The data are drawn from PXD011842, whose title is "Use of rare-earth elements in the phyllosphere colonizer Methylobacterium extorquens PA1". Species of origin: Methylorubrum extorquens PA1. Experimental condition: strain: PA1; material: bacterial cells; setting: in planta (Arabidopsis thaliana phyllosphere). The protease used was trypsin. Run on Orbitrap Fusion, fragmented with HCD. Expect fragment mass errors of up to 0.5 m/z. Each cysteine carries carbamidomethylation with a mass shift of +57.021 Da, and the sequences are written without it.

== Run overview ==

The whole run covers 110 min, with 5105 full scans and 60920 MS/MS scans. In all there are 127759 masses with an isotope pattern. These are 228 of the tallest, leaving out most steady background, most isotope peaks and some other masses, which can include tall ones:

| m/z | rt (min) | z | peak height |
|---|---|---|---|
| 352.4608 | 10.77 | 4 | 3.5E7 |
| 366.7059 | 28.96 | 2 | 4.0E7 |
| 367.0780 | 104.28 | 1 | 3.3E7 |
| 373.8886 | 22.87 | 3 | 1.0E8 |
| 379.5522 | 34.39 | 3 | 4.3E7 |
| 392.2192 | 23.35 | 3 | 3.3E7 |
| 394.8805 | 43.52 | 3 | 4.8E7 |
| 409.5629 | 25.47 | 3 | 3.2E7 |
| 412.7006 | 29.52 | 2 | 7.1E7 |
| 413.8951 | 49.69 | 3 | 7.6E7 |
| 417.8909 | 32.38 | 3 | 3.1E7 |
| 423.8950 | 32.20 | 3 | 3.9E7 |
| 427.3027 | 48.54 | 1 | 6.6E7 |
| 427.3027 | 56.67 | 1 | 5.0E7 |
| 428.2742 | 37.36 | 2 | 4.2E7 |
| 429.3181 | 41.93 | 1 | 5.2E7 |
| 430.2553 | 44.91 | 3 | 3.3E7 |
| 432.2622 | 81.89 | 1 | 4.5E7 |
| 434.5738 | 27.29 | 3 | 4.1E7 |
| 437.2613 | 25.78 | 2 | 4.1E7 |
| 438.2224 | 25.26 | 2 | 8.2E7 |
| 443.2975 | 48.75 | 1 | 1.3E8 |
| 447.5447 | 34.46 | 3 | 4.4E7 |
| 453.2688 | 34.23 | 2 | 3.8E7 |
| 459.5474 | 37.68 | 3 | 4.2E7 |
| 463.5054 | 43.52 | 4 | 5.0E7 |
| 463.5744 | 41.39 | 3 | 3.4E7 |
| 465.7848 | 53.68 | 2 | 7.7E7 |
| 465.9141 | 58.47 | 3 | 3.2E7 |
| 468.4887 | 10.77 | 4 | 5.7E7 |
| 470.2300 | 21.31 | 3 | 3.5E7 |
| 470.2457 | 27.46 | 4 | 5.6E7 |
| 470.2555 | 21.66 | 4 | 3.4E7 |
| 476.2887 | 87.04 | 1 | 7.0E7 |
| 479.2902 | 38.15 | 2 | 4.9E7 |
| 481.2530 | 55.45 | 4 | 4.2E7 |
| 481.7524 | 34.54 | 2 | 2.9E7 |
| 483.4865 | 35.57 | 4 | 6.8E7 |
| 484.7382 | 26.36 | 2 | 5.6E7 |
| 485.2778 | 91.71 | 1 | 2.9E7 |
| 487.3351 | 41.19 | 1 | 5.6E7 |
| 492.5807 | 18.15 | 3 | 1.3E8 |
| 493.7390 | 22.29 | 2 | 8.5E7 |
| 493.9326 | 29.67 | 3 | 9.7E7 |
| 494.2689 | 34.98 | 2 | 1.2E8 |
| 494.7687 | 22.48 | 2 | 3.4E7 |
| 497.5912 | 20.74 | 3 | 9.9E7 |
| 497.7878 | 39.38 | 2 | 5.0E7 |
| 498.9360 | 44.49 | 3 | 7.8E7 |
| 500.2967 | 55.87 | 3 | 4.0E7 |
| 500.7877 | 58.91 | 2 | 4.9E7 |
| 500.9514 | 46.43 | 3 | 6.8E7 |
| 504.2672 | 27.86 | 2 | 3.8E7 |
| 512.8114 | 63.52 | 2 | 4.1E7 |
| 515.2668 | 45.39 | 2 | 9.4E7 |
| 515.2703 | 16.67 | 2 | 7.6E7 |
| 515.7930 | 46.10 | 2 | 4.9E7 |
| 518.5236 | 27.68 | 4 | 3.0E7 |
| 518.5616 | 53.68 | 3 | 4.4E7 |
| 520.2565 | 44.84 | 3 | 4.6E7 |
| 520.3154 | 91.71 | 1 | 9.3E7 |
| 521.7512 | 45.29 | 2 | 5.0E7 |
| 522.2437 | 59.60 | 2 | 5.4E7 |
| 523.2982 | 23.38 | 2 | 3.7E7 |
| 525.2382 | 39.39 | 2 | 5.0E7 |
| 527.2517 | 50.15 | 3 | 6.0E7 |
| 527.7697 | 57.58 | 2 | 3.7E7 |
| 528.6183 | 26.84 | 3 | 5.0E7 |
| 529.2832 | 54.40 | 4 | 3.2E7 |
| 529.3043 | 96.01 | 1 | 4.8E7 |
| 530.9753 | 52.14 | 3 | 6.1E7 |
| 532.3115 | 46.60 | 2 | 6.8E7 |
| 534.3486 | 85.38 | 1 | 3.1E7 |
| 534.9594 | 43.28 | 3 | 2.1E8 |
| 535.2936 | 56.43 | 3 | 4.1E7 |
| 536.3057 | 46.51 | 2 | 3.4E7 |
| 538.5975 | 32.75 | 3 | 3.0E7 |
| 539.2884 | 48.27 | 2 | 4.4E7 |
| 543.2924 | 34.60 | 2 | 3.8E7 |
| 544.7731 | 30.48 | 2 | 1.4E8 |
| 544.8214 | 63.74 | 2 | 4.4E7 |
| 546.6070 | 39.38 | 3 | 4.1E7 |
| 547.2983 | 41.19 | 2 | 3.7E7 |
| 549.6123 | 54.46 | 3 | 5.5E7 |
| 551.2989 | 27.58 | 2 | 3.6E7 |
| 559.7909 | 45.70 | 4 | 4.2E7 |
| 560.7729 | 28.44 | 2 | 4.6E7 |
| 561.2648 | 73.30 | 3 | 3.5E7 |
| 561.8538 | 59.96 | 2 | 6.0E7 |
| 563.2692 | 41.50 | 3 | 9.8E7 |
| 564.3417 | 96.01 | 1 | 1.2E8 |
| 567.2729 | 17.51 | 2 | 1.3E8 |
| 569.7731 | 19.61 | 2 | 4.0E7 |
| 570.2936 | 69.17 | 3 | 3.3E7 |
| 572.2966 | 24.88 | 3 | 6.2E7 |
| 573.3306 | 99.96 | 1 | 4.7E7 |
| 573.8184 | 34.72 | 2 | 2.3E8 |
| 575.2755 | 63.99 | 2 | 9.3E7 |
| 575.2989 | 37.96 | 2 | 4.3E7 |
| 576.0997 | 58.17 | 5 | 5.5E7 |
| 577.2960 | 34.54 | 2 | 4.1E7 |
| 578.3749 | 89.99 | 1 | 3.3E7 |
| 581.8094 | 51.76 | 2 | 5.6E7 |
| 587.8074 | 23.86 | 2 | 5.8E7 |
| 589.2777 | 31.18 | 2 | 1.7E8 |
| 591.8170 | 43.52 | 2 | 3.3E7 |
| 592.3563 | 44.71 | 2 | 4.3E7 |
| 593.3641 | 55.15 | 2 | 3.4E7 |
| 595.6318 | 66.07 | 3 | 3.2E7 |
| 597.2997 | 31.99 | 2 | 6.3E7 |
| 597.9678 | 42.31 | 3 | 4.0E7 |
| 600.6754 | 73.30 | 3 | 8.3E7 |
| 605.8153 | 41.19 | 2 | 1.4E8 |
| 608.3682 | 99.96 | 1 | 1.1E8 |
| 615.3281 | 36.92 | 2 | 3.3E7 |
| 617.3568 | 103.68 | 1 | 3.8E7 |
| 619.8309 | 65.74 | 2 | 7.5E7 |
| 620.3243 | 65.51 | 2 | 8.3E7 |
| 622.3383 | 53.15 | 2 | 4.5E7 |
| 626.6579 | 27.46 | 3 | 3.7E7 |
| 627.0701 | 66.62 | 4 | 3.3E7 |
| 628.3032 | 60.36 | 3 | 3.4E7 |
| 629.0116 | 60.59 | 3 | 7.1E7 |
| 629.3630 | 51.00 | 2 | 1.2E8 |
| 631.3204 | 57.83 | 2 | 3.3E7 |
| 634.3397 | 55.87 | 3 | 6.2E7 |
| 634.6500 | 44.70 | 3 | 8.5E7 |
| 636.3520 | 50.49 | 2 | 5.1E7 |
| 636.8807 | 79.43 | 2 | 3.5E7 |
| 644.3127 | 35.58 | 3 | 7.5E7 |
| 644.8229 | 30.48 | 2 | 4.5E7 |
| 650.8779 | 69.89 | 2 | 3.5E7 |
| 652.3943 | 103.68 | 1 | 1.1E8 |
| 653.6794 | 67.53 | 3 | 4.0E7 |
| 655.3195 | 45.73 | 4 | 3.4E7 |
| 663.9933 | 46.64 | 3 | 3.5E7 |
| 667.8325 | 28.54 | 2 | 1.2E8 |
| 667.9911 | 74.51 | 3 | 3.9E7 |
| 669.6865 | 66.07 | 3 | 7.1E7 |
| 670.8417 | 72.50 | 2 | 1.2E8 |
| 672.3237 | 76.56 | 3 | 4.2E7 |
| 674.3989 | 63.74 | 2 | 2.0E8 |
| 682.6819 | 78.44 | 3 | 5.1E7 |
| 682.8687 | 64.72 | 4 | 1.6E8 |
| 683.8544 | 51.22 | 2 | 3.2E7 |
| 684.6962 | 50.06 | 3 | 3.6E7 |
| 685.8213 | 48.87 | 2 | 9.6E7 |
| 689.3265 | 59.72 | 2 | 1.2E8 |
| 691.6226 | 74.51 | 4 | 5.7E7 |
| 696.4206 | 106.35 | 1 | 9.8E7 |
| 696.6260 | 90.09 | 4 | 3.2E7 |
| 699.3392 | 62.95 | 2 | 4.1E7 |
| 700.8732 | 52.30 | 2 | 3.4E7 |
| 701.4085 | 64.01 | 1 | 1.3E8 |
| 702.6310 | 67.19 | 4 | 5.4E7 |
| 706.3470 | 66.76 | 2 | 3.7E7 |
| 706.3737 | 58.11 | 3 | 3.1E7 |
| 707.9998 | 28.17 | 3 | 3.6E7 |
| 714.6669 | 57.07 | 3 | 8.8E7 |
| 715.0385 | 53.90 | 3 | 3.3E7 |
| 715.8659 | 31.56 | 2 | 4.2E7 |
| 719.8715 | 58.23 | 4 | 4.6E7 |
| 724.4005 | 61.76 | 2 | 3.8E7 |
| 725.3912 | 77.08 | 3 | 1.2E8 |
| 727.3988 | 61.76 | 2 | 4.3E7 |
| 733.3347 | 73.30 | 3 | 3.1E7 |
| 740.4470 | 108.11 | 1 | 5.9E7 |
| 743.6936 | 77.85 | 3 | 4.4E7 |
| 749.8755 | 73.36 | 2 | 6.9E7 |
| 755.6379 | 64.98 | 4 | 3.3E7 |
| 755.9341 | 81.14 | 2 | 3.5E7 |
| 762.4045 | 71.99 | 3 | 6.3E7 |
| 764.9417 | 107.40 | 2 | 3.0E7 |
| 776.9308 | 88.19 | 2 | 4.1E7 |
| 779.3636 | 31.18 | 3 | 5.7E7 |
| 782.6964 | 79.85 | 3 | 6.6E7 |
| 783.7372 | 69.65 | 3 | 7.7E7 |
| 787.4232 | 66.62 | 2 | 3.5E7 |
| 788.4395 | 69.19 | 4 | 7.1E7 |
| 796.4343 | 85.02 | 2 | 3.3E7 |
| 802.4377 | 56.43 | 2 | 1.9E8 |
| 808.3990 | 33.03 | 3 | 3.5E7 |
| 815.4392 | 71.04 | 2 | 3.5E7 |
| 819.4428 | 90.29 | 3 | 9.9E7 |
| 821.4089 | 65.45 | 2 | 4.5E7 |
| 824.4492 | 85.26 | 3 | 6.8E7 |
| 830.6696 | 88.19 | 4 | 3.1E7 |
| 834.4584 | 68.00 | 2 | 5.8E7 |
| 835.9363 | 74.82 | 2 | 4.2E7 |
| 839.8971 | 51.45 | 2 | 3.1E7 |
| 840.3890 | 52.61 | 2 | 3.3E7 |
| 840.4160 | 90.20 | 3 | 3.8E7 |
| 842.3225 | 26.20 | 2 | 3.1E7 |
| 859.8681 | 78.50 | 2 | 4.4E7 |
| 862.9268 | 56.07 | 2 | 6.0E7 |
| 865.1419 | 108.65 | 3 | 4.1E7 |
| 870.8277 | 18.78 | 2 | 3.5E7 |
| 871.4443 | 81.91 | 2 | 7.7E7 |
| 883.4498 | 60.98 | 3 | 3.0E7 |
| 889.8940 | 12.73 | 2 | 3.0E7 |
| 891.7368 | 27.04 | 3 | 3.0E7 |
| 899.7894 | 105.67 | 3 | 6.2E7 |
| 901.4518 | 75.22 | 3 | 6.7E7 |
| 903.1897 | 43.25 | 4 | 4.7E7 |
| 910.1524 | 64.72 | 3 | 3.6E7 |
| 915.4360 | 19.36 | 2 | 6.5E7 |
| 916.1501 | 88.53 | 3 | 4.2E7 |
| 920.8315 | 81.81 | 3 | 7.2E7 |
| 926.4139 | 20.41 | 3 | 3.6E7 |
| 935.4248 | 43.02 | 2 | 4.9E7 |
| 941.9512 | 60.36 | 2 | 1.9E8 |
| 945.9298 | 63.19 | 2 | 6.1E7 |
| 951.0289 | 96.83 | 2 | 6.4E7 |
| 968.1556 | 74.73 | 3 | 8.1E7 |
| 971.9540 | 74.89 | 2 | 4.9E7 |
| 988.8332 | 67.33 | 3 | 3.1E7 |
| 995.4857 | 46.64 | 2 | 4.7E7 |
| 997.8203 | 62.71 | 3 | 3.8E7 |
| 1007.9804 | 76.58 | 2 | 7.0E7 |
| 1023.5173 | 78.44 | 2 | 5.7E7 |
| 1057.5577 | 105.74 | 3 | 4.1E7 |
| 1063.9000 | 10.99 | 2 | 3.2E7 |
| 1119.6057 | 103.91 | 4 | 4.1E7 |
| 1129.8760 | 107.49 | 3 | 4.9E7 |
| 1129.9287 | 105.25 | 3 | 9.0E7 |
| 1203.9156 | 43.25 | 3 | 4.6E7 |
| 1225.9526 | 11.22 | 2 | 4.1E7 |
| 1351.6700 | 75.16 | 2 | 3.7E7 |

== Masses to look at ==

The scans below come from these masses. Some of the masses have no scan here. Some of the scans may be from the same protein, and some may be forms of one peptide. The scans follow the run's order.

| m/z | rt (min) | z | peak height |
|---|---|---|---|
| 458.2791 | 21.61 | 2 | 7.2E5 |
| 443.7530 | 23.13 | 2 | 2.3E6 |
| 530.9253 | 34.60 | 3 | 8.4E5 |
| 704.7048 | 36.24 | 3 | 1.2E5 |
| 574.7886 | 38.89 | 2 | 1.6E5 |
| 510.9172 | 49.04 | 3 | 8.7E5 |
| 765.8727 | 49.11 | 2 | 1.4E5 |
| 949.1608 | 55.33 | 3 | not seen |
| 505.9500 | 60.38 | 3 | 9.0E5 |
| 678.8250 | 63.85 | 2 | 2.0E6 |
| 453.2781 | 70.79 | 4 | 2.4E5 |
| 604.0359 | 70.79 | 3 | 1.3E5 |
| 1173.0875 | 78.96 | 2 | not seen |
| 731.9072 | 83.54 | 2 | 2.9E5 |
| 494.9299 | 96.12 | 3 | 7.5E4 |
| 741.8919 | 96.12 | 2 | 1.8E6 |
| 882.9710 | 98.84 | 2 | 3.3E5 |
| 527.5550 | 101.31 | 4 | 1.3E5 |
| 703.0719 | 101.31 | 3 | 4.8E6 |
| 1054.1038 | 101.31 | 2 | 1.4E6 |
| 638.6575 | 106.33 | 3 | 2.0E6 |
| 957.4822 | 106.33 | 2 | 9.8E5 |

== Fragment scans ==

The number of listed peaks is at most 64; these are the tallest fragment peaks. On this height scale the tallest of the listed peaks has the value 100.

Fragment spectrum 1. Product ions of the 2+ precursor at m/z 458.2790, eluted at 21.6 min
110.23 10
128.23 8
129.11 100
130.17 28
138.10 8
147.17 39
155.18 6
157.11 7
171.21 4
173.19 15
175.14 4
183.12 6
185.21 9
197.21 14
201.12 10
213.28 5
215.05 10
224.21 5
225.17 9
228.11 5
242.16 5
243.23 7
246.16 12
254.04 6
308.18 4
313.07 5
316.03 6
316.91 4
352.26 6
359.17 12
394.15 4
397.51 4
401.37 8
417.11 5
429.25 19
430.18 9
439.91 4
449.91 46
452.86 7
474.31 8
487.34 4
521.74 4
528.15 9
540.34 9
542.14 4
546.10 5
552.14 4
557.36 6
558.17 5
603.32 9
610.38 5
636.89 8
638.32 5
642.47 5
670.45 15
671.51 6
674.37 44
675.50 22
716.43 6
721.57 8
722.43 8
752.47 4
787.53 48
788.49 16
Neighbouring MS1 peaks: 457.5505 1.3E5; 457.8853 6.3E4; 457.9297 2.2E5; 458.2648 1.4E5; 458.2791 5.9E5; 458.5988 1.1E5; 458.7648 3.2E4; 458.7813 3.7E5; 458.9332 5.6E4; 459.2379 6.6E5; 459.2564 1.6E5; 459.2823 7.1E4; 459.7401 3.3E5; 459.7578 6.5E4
Possible sequences:
* KLAEDIVK | 99%
Labelled peaks:
129.11	y1-H2O
147.17	y1
224.21	b2-H2O
225.17	b2-NH3
228.11	y2-H2O
242.16	b2
246.16	y2
359.17	y3
474.31	y4
540.34	b5-NH3
557.36	b5
603.32	y5
670.45	b6
671.51	b6 M+1
674.37	y6
675.50	y6 M+1
752.47	b7-NH3
787.53	y7
788.49	y7 M+1

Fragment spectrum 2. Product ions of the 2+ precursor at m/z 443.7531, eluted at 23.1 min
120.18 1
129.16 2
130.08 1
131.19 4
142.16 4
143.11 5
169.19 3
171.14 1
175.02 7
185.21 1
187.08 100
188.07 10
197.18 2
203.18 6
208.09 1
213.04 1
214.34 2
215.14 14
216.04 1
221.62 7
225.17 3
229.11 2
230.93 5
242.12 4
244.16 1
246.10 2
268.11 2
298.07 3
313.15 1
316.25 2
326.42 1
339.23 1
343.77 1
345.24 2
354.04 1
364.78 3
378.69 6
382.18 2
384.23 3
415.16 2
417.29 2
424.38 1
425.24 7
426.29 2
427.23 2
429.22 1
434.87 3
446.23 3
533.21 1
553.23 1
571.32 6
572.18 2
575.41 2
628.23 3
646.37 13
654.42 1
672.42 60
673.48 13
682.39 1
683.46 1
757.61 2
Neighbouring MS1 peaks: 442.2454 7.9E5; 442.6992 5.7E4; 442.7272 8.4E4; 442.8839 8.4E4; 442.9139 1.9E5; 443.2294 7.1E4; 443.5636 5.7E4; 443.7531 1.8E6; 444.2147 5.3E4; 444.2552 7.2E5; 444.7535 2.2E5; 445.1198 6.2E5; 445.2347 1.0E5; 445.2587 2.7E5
Possible sequences:
* TITEPVAR | 99%
Labelled peaks:
175.02	y1
187.08	a2
215.14	b2
221.62	y4++
298.07	b3-H2O
425.24	y4-NH3
426.29	y4-NH3 M+1
434.87	precursor-H2O++
571.32	y5
572.18	y5 M+1
672.42	y6
673.48	y6 M+1

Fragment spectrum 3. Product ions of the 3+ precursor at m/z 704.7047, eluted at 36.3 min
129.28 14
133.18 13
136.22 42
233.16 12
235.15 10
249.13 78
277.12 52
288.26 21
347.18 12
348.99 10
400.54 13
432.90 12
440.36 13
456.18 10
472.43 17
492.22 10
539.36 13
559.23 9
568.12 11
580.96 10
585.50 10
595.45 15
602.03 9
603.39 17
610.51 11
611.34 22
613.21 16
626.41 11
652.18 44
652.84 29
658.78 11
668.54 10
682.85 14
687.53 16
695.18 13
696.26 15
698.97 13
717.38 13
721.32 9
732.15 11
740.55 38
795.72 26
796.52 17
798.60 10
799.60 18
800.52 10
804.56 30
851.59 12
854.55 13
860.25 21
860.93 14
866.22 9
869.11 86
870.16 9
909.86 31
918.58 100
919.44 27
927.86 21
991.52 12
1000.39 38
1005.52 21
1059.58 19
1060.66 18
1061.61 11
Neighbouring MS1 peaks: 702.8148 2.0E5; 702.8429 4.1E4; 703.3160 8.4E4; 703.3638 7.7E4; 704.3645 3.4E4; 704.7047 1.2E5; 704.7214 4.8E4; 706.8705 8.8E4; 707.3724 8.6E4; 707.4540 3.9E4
Possible sequences:
* LYVEQDIYHNGQLVHRK | 99%
Labelled peaks:
136.22	Y immonium
249.13	a2
277.12	b2
440.36	y3
539.36	y4
626.41	y10++
652.18	y5
682.85	y11++
698.97	precursor-H2O+++
740.55	y12++
804.56	y13++
869.11	y14++
918.58	y15++
1000.39	y16++

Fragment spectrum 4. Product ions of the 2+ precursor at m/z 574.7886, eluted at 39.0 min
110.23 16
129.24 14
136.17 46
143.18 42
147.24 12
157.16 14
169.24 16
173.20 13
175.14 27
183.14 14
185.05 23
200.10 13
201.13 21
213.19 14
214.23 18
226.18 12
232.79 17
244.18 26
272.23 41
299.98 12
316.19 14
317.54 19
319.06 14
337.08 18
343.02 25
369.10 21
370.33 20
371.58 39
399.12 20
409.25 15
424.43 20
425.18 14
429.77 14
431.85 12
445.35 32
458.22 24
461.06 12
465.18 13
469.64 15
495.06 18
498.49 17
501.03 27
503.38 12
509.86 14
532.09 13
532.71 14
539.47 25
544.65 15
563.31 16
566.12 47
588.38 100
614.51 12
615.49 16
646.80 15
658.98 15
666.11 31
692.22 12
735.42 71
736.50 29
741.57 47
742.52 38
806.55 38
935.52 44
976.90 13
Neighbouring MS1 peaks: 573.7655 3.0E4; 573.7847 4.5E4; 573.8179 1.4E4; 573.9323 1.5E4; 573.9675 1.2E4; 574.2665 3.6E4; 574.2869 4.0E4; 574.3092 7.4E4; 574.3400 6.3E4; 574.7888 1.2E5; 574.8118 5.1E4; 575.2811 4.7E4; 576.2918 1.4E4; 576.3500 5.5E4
Possible sequences:
* AAAEAFGVDAAR | 99%
Labelled peaks:
143.18	b2
157.16	y1-H2O
175.14	y1
214.23	b3
539.47	y11++
566.12	precursor-H2O++
588.38	y6
735.42	y7
736.50	y7 M+1
806.55	y8
935.52	y9

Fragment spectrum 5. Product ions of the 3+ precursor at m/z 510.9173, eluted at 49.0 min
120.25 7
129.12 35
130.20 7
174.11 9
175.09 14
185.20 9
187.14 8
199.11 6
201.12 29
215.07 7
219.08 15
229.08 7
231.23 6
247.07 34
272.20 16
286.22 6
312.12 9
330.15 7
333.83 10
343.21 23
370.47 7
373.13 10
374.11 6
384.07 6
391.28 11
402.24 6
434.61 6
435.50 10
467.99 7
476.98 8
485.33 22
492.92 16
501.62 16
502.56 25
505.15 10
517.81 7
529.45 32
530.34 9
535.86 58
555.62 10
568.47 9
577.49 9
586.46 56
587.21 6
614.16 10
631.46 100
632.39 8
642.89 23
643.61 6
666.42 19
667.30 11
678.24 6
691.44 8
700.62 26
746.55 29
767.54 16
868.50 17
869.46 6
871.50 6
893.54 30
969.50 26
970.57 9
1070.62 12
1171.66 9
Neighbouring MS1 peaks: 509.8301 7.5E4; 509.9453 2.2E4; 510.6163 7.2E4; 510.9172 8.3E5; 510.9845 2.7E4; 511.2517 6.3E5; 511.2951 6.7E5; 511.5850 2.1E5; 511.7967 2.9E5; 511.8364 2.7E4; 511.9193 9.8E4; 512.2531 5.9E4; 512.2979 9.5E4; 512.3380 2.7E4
Possible sequences:
* MDLTTTTTHWAPR | 99%
Labelled peaks:
175.09	y1
219.08	a2
229.08	b2-H2O
247.07	b2
272.20	y2
333.83	y5++
343.21	y3
391.28	y10+++
485.33	y8++
492.92	b9-H2O++
501.62	b9++
505.15	precursor-H2O+++
529.45	y4
530.34	y4 M+1
535.86	y9++
577.49	y10-H2O++
586.46	y10++
642.89	y11++
666.42	y5
691.44	y12-H2O++
700.62	y12++
767.54	y6
868.50	y7
869.46	y7 M+1
969.50	y8
970.57	y8 M+1
1070.62	y9
1171.66	y10

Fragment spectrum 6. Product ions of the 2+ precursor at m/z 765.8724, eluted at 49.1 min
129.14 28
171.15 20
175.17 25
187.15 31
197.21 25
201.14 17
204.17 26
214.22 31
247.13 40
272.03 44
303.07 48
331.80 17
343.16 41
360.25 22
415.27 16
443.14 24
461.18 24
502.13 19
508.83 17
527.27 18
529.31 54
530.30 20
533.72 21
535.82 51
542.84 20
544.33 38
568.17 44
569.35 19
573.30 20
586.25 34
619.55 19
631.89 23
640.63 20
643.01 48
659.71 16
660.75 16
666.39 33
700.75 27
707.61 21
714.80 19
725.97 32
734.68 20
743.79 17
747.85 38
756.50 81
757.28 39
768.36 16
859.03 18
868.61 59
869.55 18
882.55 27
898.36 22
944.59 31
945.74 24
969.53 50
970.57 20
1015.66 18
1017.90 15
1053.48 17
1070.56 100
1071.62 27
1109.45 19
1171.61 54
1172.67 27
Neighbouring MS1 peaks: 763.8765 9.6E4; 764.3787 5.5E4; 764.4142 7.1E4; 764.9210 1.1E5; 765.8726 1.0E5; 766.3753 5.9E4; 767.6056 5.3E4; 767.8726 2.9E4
Same neutral mass as scan 5, in a different charge state and at about the same time. Recurring here: that scan's y5, y7, y8, y9, y9++, y10, y10++ and y11++.
Possible sequences:
* MDLTTTTTHWAPR | 99%
Labelled peaks:
175.17	y1
247.13	b2
343.16	y3
360.25	b3
443.14	b4-H2O
461.18	b4
529.31	y4
530.30	y4 M+1
535.82	y9++
544.33	b5-H2O
586.25	y10++
643.01	y11++
666.39	y5
868.61	y7
869.55	y7 M+1
969.53	y8
970.57	y8 M+1
1053.48	y9-NH3
1070.56	y9
1071.62	y9 M+1
1171.61	y10
1172.67	y10 M+1

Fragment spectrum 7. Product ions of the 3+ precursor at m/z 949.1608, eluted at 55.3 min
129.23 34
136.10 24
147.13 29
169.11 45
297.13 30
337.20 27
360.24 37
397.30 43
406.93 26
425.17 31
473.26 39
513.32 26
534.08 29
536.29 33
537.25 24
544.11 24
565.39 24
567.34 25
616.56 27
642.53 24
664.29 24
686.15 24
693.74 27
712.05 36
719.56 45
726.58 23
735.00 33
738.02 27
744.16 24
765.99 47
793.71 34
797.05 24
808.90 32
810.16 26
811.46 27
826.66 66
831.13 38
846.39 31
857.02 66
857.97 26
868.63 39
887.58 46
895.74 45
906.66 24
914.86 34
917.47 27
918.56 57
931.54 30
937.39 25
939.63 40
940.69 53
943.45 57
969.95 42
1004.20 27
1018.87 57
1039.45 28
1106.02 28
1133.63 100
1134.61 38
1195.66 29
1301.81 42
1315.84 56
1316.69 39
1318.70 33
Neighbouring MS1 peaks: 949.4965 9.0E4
Possible sequences:
* RGVIAYAEASDPAKTPAETETAAGVLTR | 90%
Labelled peaks:
129.23	a1
136.10	Y immonium
567.34	b17+++ or b11++
616.56	y6
642.53	b6-H2O
765.99	b15++
808.90	y16++
857.02	y17++
914.86	y18++ or b18++
917.47	y9
931.54	b9
943.45	precursor-H2O+++
1018.87	y10
1133.63	b11
1134.61	b11 M+1
1301.81	b13
1315.84	y13
1316.69	y13 M+1

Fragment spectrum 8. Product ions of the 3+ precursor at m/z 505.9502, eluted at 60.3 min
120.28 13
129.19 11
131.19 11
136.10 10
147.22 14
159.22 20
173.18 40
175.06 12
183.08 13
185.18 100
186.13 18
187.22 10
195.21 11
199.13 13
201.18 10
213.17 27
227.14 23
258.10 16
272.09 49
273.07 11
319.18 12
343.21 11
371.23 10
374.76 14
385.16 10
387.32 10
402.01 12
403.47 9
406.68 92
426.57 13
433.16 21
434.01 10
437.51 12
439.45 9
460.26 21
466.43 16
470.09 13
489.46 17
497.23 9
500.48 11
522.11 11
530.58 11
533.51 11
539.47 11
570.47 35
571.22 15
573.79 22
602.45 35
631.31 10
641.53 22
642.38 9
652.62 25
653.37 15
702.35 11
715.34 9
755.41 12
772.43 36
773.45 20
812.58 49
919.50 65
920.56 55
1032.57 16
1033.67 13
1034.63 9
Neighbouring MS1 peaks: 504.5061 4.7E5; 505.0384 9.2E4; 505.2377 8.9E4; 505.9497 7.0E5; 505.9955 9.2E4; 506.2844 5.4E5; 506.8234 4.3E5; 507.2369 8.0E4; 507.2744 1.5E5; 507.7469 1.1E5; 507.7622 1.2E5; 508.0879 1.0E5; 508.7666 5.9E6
Possible sequences:
* IVSALIFMAHGTQK | 99%
Labelled peaks:
120.28	F immonium
129.19	y1-H2O
147.22	y1
185.18	a2
195.21	b2-H2O
213.17	b2
371.23	b4
406.68	y11+++
433.16	y4
460.26	y8++
533.51	b10-H2O++
570.47	y5
641.53	y6
642.38	y6 M+1
652.62	y12++
755.41	y7-NH3
772.43	y7
773.45	y7 M+1
919.50	y8
1032.57	y9

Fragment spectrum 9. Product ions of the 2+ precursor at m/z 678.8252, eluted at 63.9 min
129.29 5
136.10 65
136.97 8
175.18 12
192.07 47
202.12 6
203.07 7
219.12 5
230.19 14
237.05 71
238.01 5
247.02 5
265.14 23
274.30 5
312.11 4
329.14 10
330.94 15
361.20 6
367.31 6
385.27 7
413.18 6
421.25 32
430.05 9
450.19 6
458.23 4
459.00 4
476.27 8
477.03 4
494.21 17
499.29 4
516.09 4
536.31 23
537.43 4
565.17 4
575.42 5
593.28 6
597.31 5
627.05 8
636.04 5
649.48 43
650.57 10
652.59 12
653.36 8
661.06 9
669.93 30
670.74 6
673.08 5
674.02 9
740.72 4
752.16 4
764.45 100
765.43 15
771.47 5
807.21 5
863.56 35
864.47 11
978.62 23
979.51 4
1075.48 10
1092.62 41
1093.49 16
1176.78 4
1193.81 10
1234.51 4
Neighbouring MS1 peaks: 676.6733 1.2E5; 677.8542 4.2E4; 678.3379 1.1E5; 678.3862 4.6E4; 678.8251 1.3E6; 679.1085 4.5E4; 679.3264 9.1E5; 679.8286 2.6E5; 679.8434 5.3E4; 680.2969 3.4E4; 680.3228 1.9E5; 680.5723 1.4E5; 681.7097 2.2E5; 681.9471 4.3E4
Possible sequences:
* YTNDVDLDFVR | 99%
Labelled peaks:
175.18	y1
237.05	a2
247.02	b2-H2O
265.14	b2
274.30	y2
361.20	b3-H2O
421.25	y3
476.27	b4-H2O
494.21	b4
536.31	y4
537.43	y4 M+1
575.42	b5-H2O
593.28	b5
597.31	y10++
649.48	y5
650.57	y5 M+1
669.93	precursor-H2O++
764.45	y6
765.43	y6 M+1
863.56	y7
864.47	y7 M+1
978.62	y8
979.51	y8 M+1
1075.48	y9-NH3
1092.62	y9
1093.49	y9 M+1
1193.81	y10

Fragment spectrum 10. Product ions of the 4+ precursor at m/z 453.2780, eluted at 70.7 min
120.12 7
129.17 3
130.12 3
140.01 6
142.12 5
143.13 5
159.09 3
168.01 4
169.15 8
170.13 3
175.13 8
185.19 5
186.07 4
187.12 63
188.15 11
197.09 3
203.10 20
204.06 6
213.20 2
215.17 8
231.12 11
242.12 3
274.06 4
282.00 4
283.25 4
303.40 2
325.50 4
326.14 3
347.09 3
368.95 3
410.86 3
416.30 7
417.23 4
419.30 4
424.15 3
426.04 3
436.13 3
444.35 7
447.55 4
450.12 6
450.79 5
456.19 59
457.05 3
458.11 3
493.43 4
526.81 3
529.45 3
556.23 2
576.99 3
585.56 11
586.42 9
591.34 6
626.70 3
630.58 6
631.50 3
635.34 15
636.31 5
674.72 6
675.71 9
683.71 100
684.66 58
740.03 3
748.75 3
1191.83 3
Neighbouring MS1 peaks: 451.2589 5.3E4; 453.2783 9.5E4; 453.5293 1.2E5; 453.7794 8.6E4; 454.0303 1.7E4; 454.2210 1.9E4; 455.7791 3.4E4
Relative to scan 2, this peptide measures about 923.59 Da heavier. Shared peaks include that scan's b2 and y1. Moved by the same mass, divided by the ion's charge: that scan's y4++ to 683.71 (y12++ here).
Possible sequences:
* TITEPVARALQTILKR | 99%
Labelled peaks:
175.13	y1
187.12	a2
215.17	b2
303.40	y2
416.30	y3
456.19	y12+++
529.45	y4
585.56	y10++
630.58	y5
631.50	y5 M+1
635.34	y11++
683.71	y12++

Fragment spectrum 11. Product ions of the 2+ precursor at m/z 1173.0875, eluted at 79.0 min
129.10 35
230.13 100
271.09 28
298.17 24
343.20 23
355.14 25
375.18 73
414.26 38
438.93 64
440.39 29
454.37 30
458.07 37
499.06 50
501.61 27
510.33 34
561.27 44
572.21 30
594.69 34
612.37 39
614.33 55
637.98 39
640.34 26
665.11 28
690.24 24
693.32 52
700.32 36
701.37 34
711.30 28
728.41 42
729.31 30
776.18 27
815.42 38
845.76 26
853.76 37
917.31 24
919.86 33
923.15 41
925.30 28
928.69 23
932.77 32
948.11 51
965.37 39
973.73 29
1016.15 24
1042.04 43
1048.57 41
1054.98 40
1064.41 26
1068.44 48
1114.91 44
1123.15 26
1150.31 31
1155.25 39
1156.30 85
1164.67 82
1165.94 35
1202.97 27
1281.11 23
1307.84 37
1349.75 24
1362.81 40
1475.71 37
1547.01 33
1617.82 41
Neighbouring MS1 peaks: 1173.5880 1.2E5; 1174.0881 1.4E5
Possible sequences: no peptide assigned

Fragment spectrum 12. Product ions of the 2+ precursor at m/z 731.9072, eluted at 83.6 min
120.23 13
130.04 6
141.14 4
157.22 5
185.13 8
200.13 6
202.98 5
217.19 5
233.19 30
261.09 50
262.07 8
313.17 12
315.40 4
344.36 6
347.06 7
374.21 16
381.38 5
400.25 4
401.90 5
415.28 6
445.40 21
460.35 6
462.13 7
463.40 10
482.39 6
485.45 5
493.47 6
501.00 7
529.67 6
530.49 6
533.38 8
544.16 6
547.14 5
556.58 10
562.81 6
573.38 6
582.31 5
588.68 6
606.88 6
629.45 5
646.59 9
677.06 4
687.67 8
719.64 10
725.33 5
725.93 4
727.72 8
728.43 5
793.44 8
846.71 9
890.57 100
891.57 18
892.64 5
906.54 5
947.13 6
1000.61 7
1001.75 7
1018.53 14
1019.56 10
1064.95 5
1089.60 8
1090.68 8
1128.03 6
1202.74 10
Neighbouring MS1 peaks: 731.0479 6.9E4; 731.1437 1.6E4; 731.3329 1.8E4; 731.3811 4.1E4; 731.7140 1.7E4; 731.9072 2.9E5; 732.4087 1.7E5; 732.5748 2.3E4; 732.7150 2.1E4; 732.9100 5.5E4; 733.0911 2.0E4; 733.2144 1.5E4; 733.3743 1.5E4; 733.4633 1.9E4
Possible sequences:
* FLLAQPFLADTAR | 99%
Labelled peaks:
157.22	y1-H2O
233.19	a2
261.09	b2
347.06	y3
374.21	b3
445.40	b4
462.13	y4
533.38	y5
556.58	b5-NH3
573.38	b5
629.45	y6-NH3
646.59	y6
793.44	y7
890.57	y8
891.57	y8 M+1
1000.61	y9-H2O
1001.75	b9
1018.53	y9
1019.56	y9 M+1
1089.60	y10
1202.74	y11

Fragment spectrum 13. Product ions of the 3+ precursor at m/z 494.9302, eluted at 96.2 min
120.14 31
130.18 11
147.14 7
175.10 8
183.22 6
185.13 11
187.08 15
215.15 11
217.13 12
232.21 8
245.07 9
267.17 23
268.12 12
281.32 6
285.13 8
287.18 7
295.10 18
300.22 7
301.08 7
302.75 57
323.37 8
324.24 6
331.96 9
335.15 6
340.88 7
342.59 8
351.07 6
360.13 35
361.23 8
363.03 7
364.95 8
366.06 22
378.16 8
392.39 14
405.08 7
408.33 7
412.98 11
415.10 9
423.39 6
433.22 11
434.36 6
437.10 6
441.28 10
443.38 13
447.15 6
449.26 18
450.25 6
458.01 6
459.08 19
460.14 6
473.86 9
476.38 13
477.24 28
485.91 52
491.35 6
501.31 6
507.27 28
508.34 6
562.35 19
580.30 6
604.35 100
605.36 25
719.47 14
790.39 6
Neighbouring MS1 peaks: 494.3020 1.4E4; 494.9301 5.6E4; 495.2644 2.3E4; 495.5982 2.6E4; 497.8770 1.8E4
Possible sequences:
* FFALTLADPFQGR | 99%
Labelled peaks:
120.14	F immonium
175.10	y1
215.15	y2-NH3
232.21	y2
267.17	a2
295.10	b2
302.75	y5++
360.13	y3 or y6++
366.06	b3
443.38	y8-H2O++
507.27	y4
508.34	y4 M+1
562.35	b10++ or b5-H2O
580.30	b5
604.35	y5
605.36	y5 M+1
719.47	y6
790.39	y7

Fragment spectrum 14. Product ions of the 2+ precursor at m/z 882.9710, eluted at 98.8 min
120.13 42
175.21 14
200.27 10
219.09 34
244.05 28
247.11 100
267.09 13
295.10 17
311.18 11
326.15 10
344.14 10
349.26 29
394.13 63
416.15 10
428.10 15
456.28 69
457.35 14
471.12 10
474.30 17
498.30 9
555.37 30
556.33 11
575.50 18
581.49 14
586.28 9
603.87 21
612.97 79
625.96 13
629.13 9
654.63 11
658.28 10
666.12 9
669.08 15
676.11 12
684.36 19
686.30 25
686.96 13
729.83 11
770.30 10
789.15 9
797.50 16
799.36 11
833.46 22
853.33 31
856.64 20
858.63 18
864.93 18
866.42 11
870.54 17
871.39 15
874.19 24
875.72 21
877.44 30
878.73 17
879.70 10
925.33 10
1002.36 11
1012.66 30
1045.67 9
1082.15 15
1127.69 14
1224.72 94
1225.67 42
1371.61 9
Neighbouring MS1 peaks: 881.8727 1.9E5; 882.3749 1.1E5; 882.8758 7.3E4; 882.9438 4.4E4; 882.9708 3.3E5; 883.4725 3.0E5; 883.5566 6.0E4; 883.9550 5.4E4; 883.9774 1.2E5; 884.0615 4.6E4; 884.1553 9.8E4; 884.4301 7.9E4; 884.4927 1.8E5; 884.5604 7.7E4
Possible sequences:
* VFFFPDSQLEVPLAR | 99%
Labelled peaks:
120.13	F immonium
175.21	y1
219.09	a2
247.11	b2
394.13	b3
456.28	y4
457.35	y4 M+1
555.37	y5
556.33	y5 M+1
612.97	y11++
684.36	y6
686.30	y12++
797.50	y7
833.46	y14++
874.19	precursor-H2O++
1012.66	y9
1127.69	y10
1224.72	y11
1225.67	y11 M+1
1371.61	y12

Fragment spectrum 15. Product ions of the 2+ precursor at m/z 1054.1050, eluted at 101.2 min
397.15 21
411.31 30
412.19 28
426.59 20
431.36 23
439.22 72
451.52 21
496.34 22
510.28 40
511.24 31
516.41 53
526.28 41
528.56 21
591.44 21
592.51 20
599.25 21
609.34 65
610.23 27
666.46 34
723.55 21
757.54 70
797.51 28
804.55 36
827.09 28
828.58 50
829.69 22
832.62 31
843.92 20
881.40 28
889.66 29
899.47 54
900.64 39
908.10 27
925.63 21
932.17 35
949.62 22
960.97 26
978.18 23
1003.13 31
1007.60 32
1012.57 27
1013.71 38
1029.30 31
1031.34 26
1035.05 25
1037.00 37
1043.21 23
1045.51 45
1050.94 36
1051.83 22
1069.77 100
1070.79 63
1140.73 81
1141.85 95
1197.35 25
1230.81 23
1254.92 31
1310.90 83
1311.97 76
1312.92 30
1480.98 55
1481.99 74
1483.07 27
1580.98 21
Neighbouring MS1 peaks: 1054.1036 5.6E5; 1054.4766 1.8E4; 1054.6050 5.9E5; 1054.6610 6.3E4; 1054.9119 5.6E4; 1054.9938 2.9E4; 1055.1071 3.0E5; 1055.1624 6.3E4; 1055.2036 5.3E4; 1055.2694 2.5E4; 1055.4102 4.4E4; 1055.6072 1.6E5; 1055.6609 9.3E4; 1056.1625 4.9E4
Possible sequences:
* GIGTGAAVGLGIAGLAAGAIAAGAAR | 90%
Labelled peaks:
510.28	b7-H2O
516.41	y6
528.56	b7
609.34	b8-H2O
610.23	b8-H2O M+1
666.46	b9-H2O
757.54	y9
797.51	b10
828.58	y10
829.69	y10 M+1
899.47	y11
900.64	y11 M+1
949.62	b12-H2O
1012.57	y12
1045.51	precursor-H2O++
1069.77	y13
1070.79	y13 M+1
1140.73	y14
1310.90	y16
1311.97	y16 M+1
1480.98	y18

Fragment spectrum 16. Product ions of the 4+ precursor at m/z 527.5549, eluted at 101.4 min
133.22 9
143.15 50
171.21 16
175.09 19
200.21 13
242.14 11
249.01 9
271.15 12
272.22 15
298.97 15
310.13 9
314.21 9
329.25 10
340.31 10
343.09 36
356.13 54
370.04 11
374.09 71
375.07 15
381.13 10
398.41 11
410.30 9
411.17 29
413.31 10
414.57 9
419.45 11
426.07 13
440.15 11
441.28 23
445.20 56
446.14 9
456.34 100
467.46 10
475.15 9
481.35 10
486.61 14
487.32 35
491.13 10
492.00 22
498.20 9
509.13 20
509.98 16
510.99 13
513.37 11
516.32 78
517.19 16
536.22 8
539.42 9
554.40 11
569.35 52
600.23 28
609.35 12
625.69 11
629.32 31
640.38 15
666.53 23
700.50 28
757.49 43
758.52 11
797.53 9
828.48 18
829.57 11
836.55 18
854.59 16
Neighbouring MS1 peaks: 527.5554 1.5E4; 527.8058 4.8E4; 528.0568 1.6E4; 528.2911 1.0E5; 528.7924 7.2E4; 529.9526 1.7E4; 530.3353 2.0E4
The same neutral mass as scan 15, in a different charge state and at about the same time. Recurring here: that scan's b10, y6, y9 and y10.
Possible sequences:
* GIGTGAAVGLGIAGLAAGAIAAGAAR | 90%
Labelled peaks:
143.15	a2
171.21	b2
175.09	y1
200.21	a3
329.25	b4
356.13	y4-H2O
374.09	y4
375.07	y4 M+1
445.20	y5
446.14	y5 M+1
516.32	y6
517.19	y6 M+1
609.35	b8-H2O
629.32	y7
640.38	b16++
700.50	y8
757.49	y9
758.52	y9 M+1
797.53	b10
828.48	y10
829.57	y10 M+1
836.55	b11-H2O
854.59	b11

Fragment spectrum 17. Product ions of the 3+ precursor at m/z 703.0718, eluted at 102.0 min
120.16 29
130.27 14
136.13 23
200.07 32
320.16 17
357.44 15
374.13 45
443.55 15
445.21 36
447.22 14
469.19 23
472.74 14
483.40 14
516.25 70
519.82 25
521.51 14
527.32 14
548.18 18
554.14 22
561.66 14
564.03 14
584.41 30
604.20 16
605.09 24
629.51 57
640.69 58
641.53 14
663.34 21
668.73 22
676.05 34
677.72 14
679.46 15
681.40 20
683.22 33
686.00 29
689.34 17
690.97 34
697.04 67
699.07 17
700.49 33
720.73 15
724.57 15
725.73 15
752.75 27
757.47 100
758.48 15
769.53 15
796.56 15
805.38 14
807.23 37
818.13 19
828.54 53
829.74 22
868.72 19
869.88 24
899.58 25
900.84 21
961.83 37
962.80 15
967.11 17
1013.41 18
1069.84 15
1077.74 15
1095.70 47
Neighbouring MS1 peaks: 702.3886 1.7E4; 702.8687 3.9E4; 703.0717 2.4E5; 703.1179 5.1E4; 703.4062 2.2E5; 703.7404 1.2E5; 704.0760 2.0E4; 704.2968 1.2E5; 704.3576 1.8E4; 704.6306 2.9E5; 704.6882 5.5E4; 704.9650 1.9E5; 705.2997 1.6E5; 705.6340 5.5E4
The same neutral mass as scan 15, in a different charge state. Shared peaks include that scan's y6, y9, y10 and y11.
Possible sequences:
* GIGTGAAVGLGIAGLAAGAIAAGAAR | 90%
Labelled peaks:
200.07	a3
374.13	y4
445.21	y5
516.25	y6
519.82	b13++
605.09	b15++
629.51	y7
640.69	b16++
676.05	b17++
697.04	precursor-H2O+++
700.49	y8
757.47	y9
758.48	y9 M+1
769.53	a10
796.56	b20++
828.54	y10
829.74	y10 M+1
899.58	y11
967.11	b25++
1095.70	b14

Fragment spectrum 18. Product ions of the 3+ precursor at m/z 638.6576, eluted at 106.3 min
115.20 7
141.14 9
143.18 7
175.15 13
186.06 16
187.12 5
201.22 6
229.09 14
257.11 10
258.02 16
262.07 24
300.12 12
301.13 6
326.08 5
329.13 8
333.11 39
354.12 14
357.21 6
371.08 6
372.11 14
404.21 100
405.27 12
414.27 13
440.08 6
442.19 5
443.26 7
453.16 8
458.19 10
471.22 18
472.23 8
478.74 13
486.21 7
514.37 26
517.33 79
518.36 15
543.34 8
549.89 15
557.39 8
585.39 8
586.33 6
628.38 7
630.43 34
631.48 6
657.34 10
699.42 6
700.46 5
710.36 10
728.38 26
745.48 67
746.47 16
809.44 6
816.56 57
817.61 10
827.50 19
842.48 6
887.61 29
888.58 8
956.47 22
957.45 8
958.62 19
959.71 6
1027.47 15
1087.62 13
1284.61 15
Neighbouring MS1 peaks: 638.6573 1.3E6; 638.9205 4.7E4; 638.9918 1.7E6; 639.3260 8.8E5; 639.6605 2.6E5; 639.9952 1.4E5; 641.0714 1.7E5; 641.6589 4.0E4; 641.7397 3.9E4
Possible sequences:
* GGAADVDAAVEAAADLLAASR | 99%
Labelled peaks:
115.20	b2
175.15	y1
186.06	b3
257.11	b4
262.07	y2
329.13	b8++
333.11	y3
354.12	b5-H2O
372.11	b5
404.21	y4
405.27	y4 M+1
414.27	b10++
443.26	a6
453.16	b6-H2O
471.22	b6
472.23	b6 M+1
478.74	b11++
514.37	b12++
517.33	y5
518.36	y5 M+1
549.89	b13++
630.43	y6
631.48	y6 M+1
657.34	b8
699.42	b16++
710.36	b9-H2O
728.38	b9
745.48	y7
746.47	y7 M+1
809.44	b10-H2O
816.56	y8
817.61	y8 M+1
827.50	b10
887.61	y9
888.58	y9 M+1
956.47	b11
957.45	b11 M+1
958.62	y10
959.71	y10 M+1
1027.47	b12
1087.62	y11
1284.61	b15

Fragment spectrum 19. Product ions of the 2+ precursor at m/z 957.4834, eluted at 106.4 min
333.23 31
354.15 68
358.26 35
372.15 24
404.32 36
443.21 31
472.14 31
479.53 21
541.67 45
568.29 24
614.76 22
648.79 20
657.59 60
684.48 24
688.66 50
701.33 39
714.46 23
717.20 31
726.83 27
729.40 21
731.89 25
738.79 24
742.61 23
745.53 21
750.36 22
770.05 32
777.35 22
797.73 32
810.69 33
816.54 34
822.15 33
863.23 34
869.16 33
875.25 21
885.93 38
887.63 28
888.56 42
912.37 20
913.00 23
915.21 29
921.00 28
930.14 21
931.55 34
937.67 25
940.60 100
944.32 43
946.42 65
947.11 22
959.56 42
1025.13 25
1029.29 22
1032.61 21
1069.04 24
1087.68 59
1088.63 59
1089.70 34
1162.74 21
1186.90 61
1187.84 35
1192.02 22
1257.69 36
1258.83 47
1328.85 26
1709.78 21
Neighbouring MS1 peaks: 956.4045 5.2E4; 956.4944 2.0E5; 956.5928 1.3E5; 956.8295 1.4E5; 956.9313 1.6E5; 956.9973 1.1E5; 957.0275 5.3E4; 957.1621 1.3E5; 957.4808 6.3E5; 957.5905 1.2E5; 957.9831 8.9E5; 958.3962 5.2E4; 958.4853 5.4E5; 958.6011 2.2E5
Same neutral mass as scan 18, at another charge and at about the same time. Shared peaks include scan 18's b5, y3, y4, y7, y8, y9 and y11.
Possible sequences:
* GGAADVDAAVEAAADLLAASR | 99%
Labelled peaks:
333.23	y3
354.15	b5-H2O
372.15	b5
404.32	y4
568.29	b7-H2O
745.53	y7
816.54	y8
887.63	y9
1087.68	y11
1186.90	y12
1187.84	y12 M+1
1257.69	y13
1328.85	y14

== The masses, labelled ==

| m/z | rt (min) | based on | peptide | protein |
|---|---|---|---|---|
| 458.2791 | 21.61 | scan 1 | KLAEDIVK | DUF305 domain-containing protein (A0A1S1P9T7) |
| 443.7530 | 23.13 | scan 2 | TITEPVAR | Uncharacterized protein (A0A1S1P0E1) |
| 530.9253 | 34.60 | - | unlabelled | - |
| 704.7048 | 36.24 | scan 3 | LYVEQDIYHNGQLVHRK | Uncharacterized protein (A0A1S1P0E1) |
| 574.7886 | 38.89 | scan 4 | AAAEAFGVDAAR | bchN |
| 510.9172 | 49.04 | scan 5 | MDLTTTTTHWAPR | DoxX family protein (A0A2N9AZ35) |
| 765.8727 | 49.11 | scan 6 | MDLTTTTTHWAPR | DoxX family protein (A0A2N9AZ35) |
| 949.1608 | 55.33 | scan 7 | RGVIAYAEASDPAKTPAETETAAGVLTR | Tungsten-containing formylmethanofuran dehydrogenase, subunit B (A0ABF7PFG9) |
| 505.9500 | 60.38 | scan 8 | IVSALIFMAHGTQK | DoxX family protein (A0A2N9AZ35) |
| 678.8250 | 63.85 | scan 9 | YTNDVDLDFVR | DUF305 domain-containing protein (A0A1S1P9T7) |
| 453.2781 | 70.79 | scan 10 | TITEPVARALQTILKR | Uncharacterized protein (A0A1S1P0E1) |
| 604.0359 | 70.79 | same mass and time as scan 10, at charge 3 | TITEPVARALQTILKR | Uncharacterized protein (A0A1S1P0E1) |
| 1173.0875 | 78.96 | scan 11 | unlabelled | - |
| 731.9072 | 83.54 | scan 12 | FLLAQPFLADTAR | bchN |
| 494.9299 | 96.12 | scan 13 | FFALTLADPFQGR | Tungsten-containing formylmethanofuran dehydrogenase, subunit B (A0ABF7PFG9) |
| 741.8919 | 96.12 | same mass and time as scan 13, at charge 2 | FFALTLADPFQGR | Tungsten-containing formylmethanofuran dehydrogenase, subunit B (A0ABF7PFG9) |
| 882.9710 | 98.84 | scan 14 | VFFFPDSQLEVPLAR | bchN |
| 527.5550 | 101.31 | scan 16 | GIGTGAAVGLGIAGLAAGAIAAGAAR | Transmembrane protein (A0A1S1P9T5) |
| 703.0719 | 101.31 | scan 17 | GIGTGAAVGLGIAGLAAGAIAAGAAR | Transmembrane protein (A0A1S1P9T5) |
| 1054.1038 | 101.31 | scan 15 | GIGTGAAVGLGIAGLAAGAIAAGAAR | Transmembrane protein (A0A1S1P9T5) |
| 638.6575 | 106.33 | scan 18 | GGAADVDAAVEAAADLLAASR | Tungsten-containing formylmethanofuran dehydrogenase, subunit B (A0ABF7PFG9) |
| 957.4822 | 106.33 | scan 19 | GGAADVDAAVEAAADLLAASR | Tungsten-containing formylmethanofuran dehydrogenase, subunit B (A0ABF7PFG9) |

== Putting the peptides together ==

- Scans 1 and 9: 2 peptides of DUF305 domain-containing protein (BK022_02260, A0A1S1P9T7, Methylorubrum extorquens). These scans cover residues 62-72 and 99-106 of its 128 residues.
- Scans 2, 3 and 10: 3 peptides of Uncharacterized protein (BK022_25520, A0A1S1P0E1, Methylorubrum extorquens). These scans cover residues 33-49 and 53-68 of its 71 residues.
- Scans 4, 12 and 14: 3 peptides of Light-independent protochlorophyllide reductase subunit N (bchN, A0A1S1P7D5, Methylorubrum extorquens). These scans cover residues 220-232, 259-270 and 298-312 of its 422 residues.
- Scans 5, 6 and 8: 2 peptides of DoxX family protein (TK0001_6022, A0A2N9AZ35, Methylorubrum extorquens). These scans cover residues 1-13 and 20-33 of its 133 residues.
- Scans 7, 13, 18 and 19: 3 peptides of Tungsten-containing formylmethanofuran dehydrogenase, subunit B (Mext_1827, A0ABF7PFG9, Methylorubrum extorquens). These scans cover residues 7-27, 210-222 and 323-350 of its 362 residues.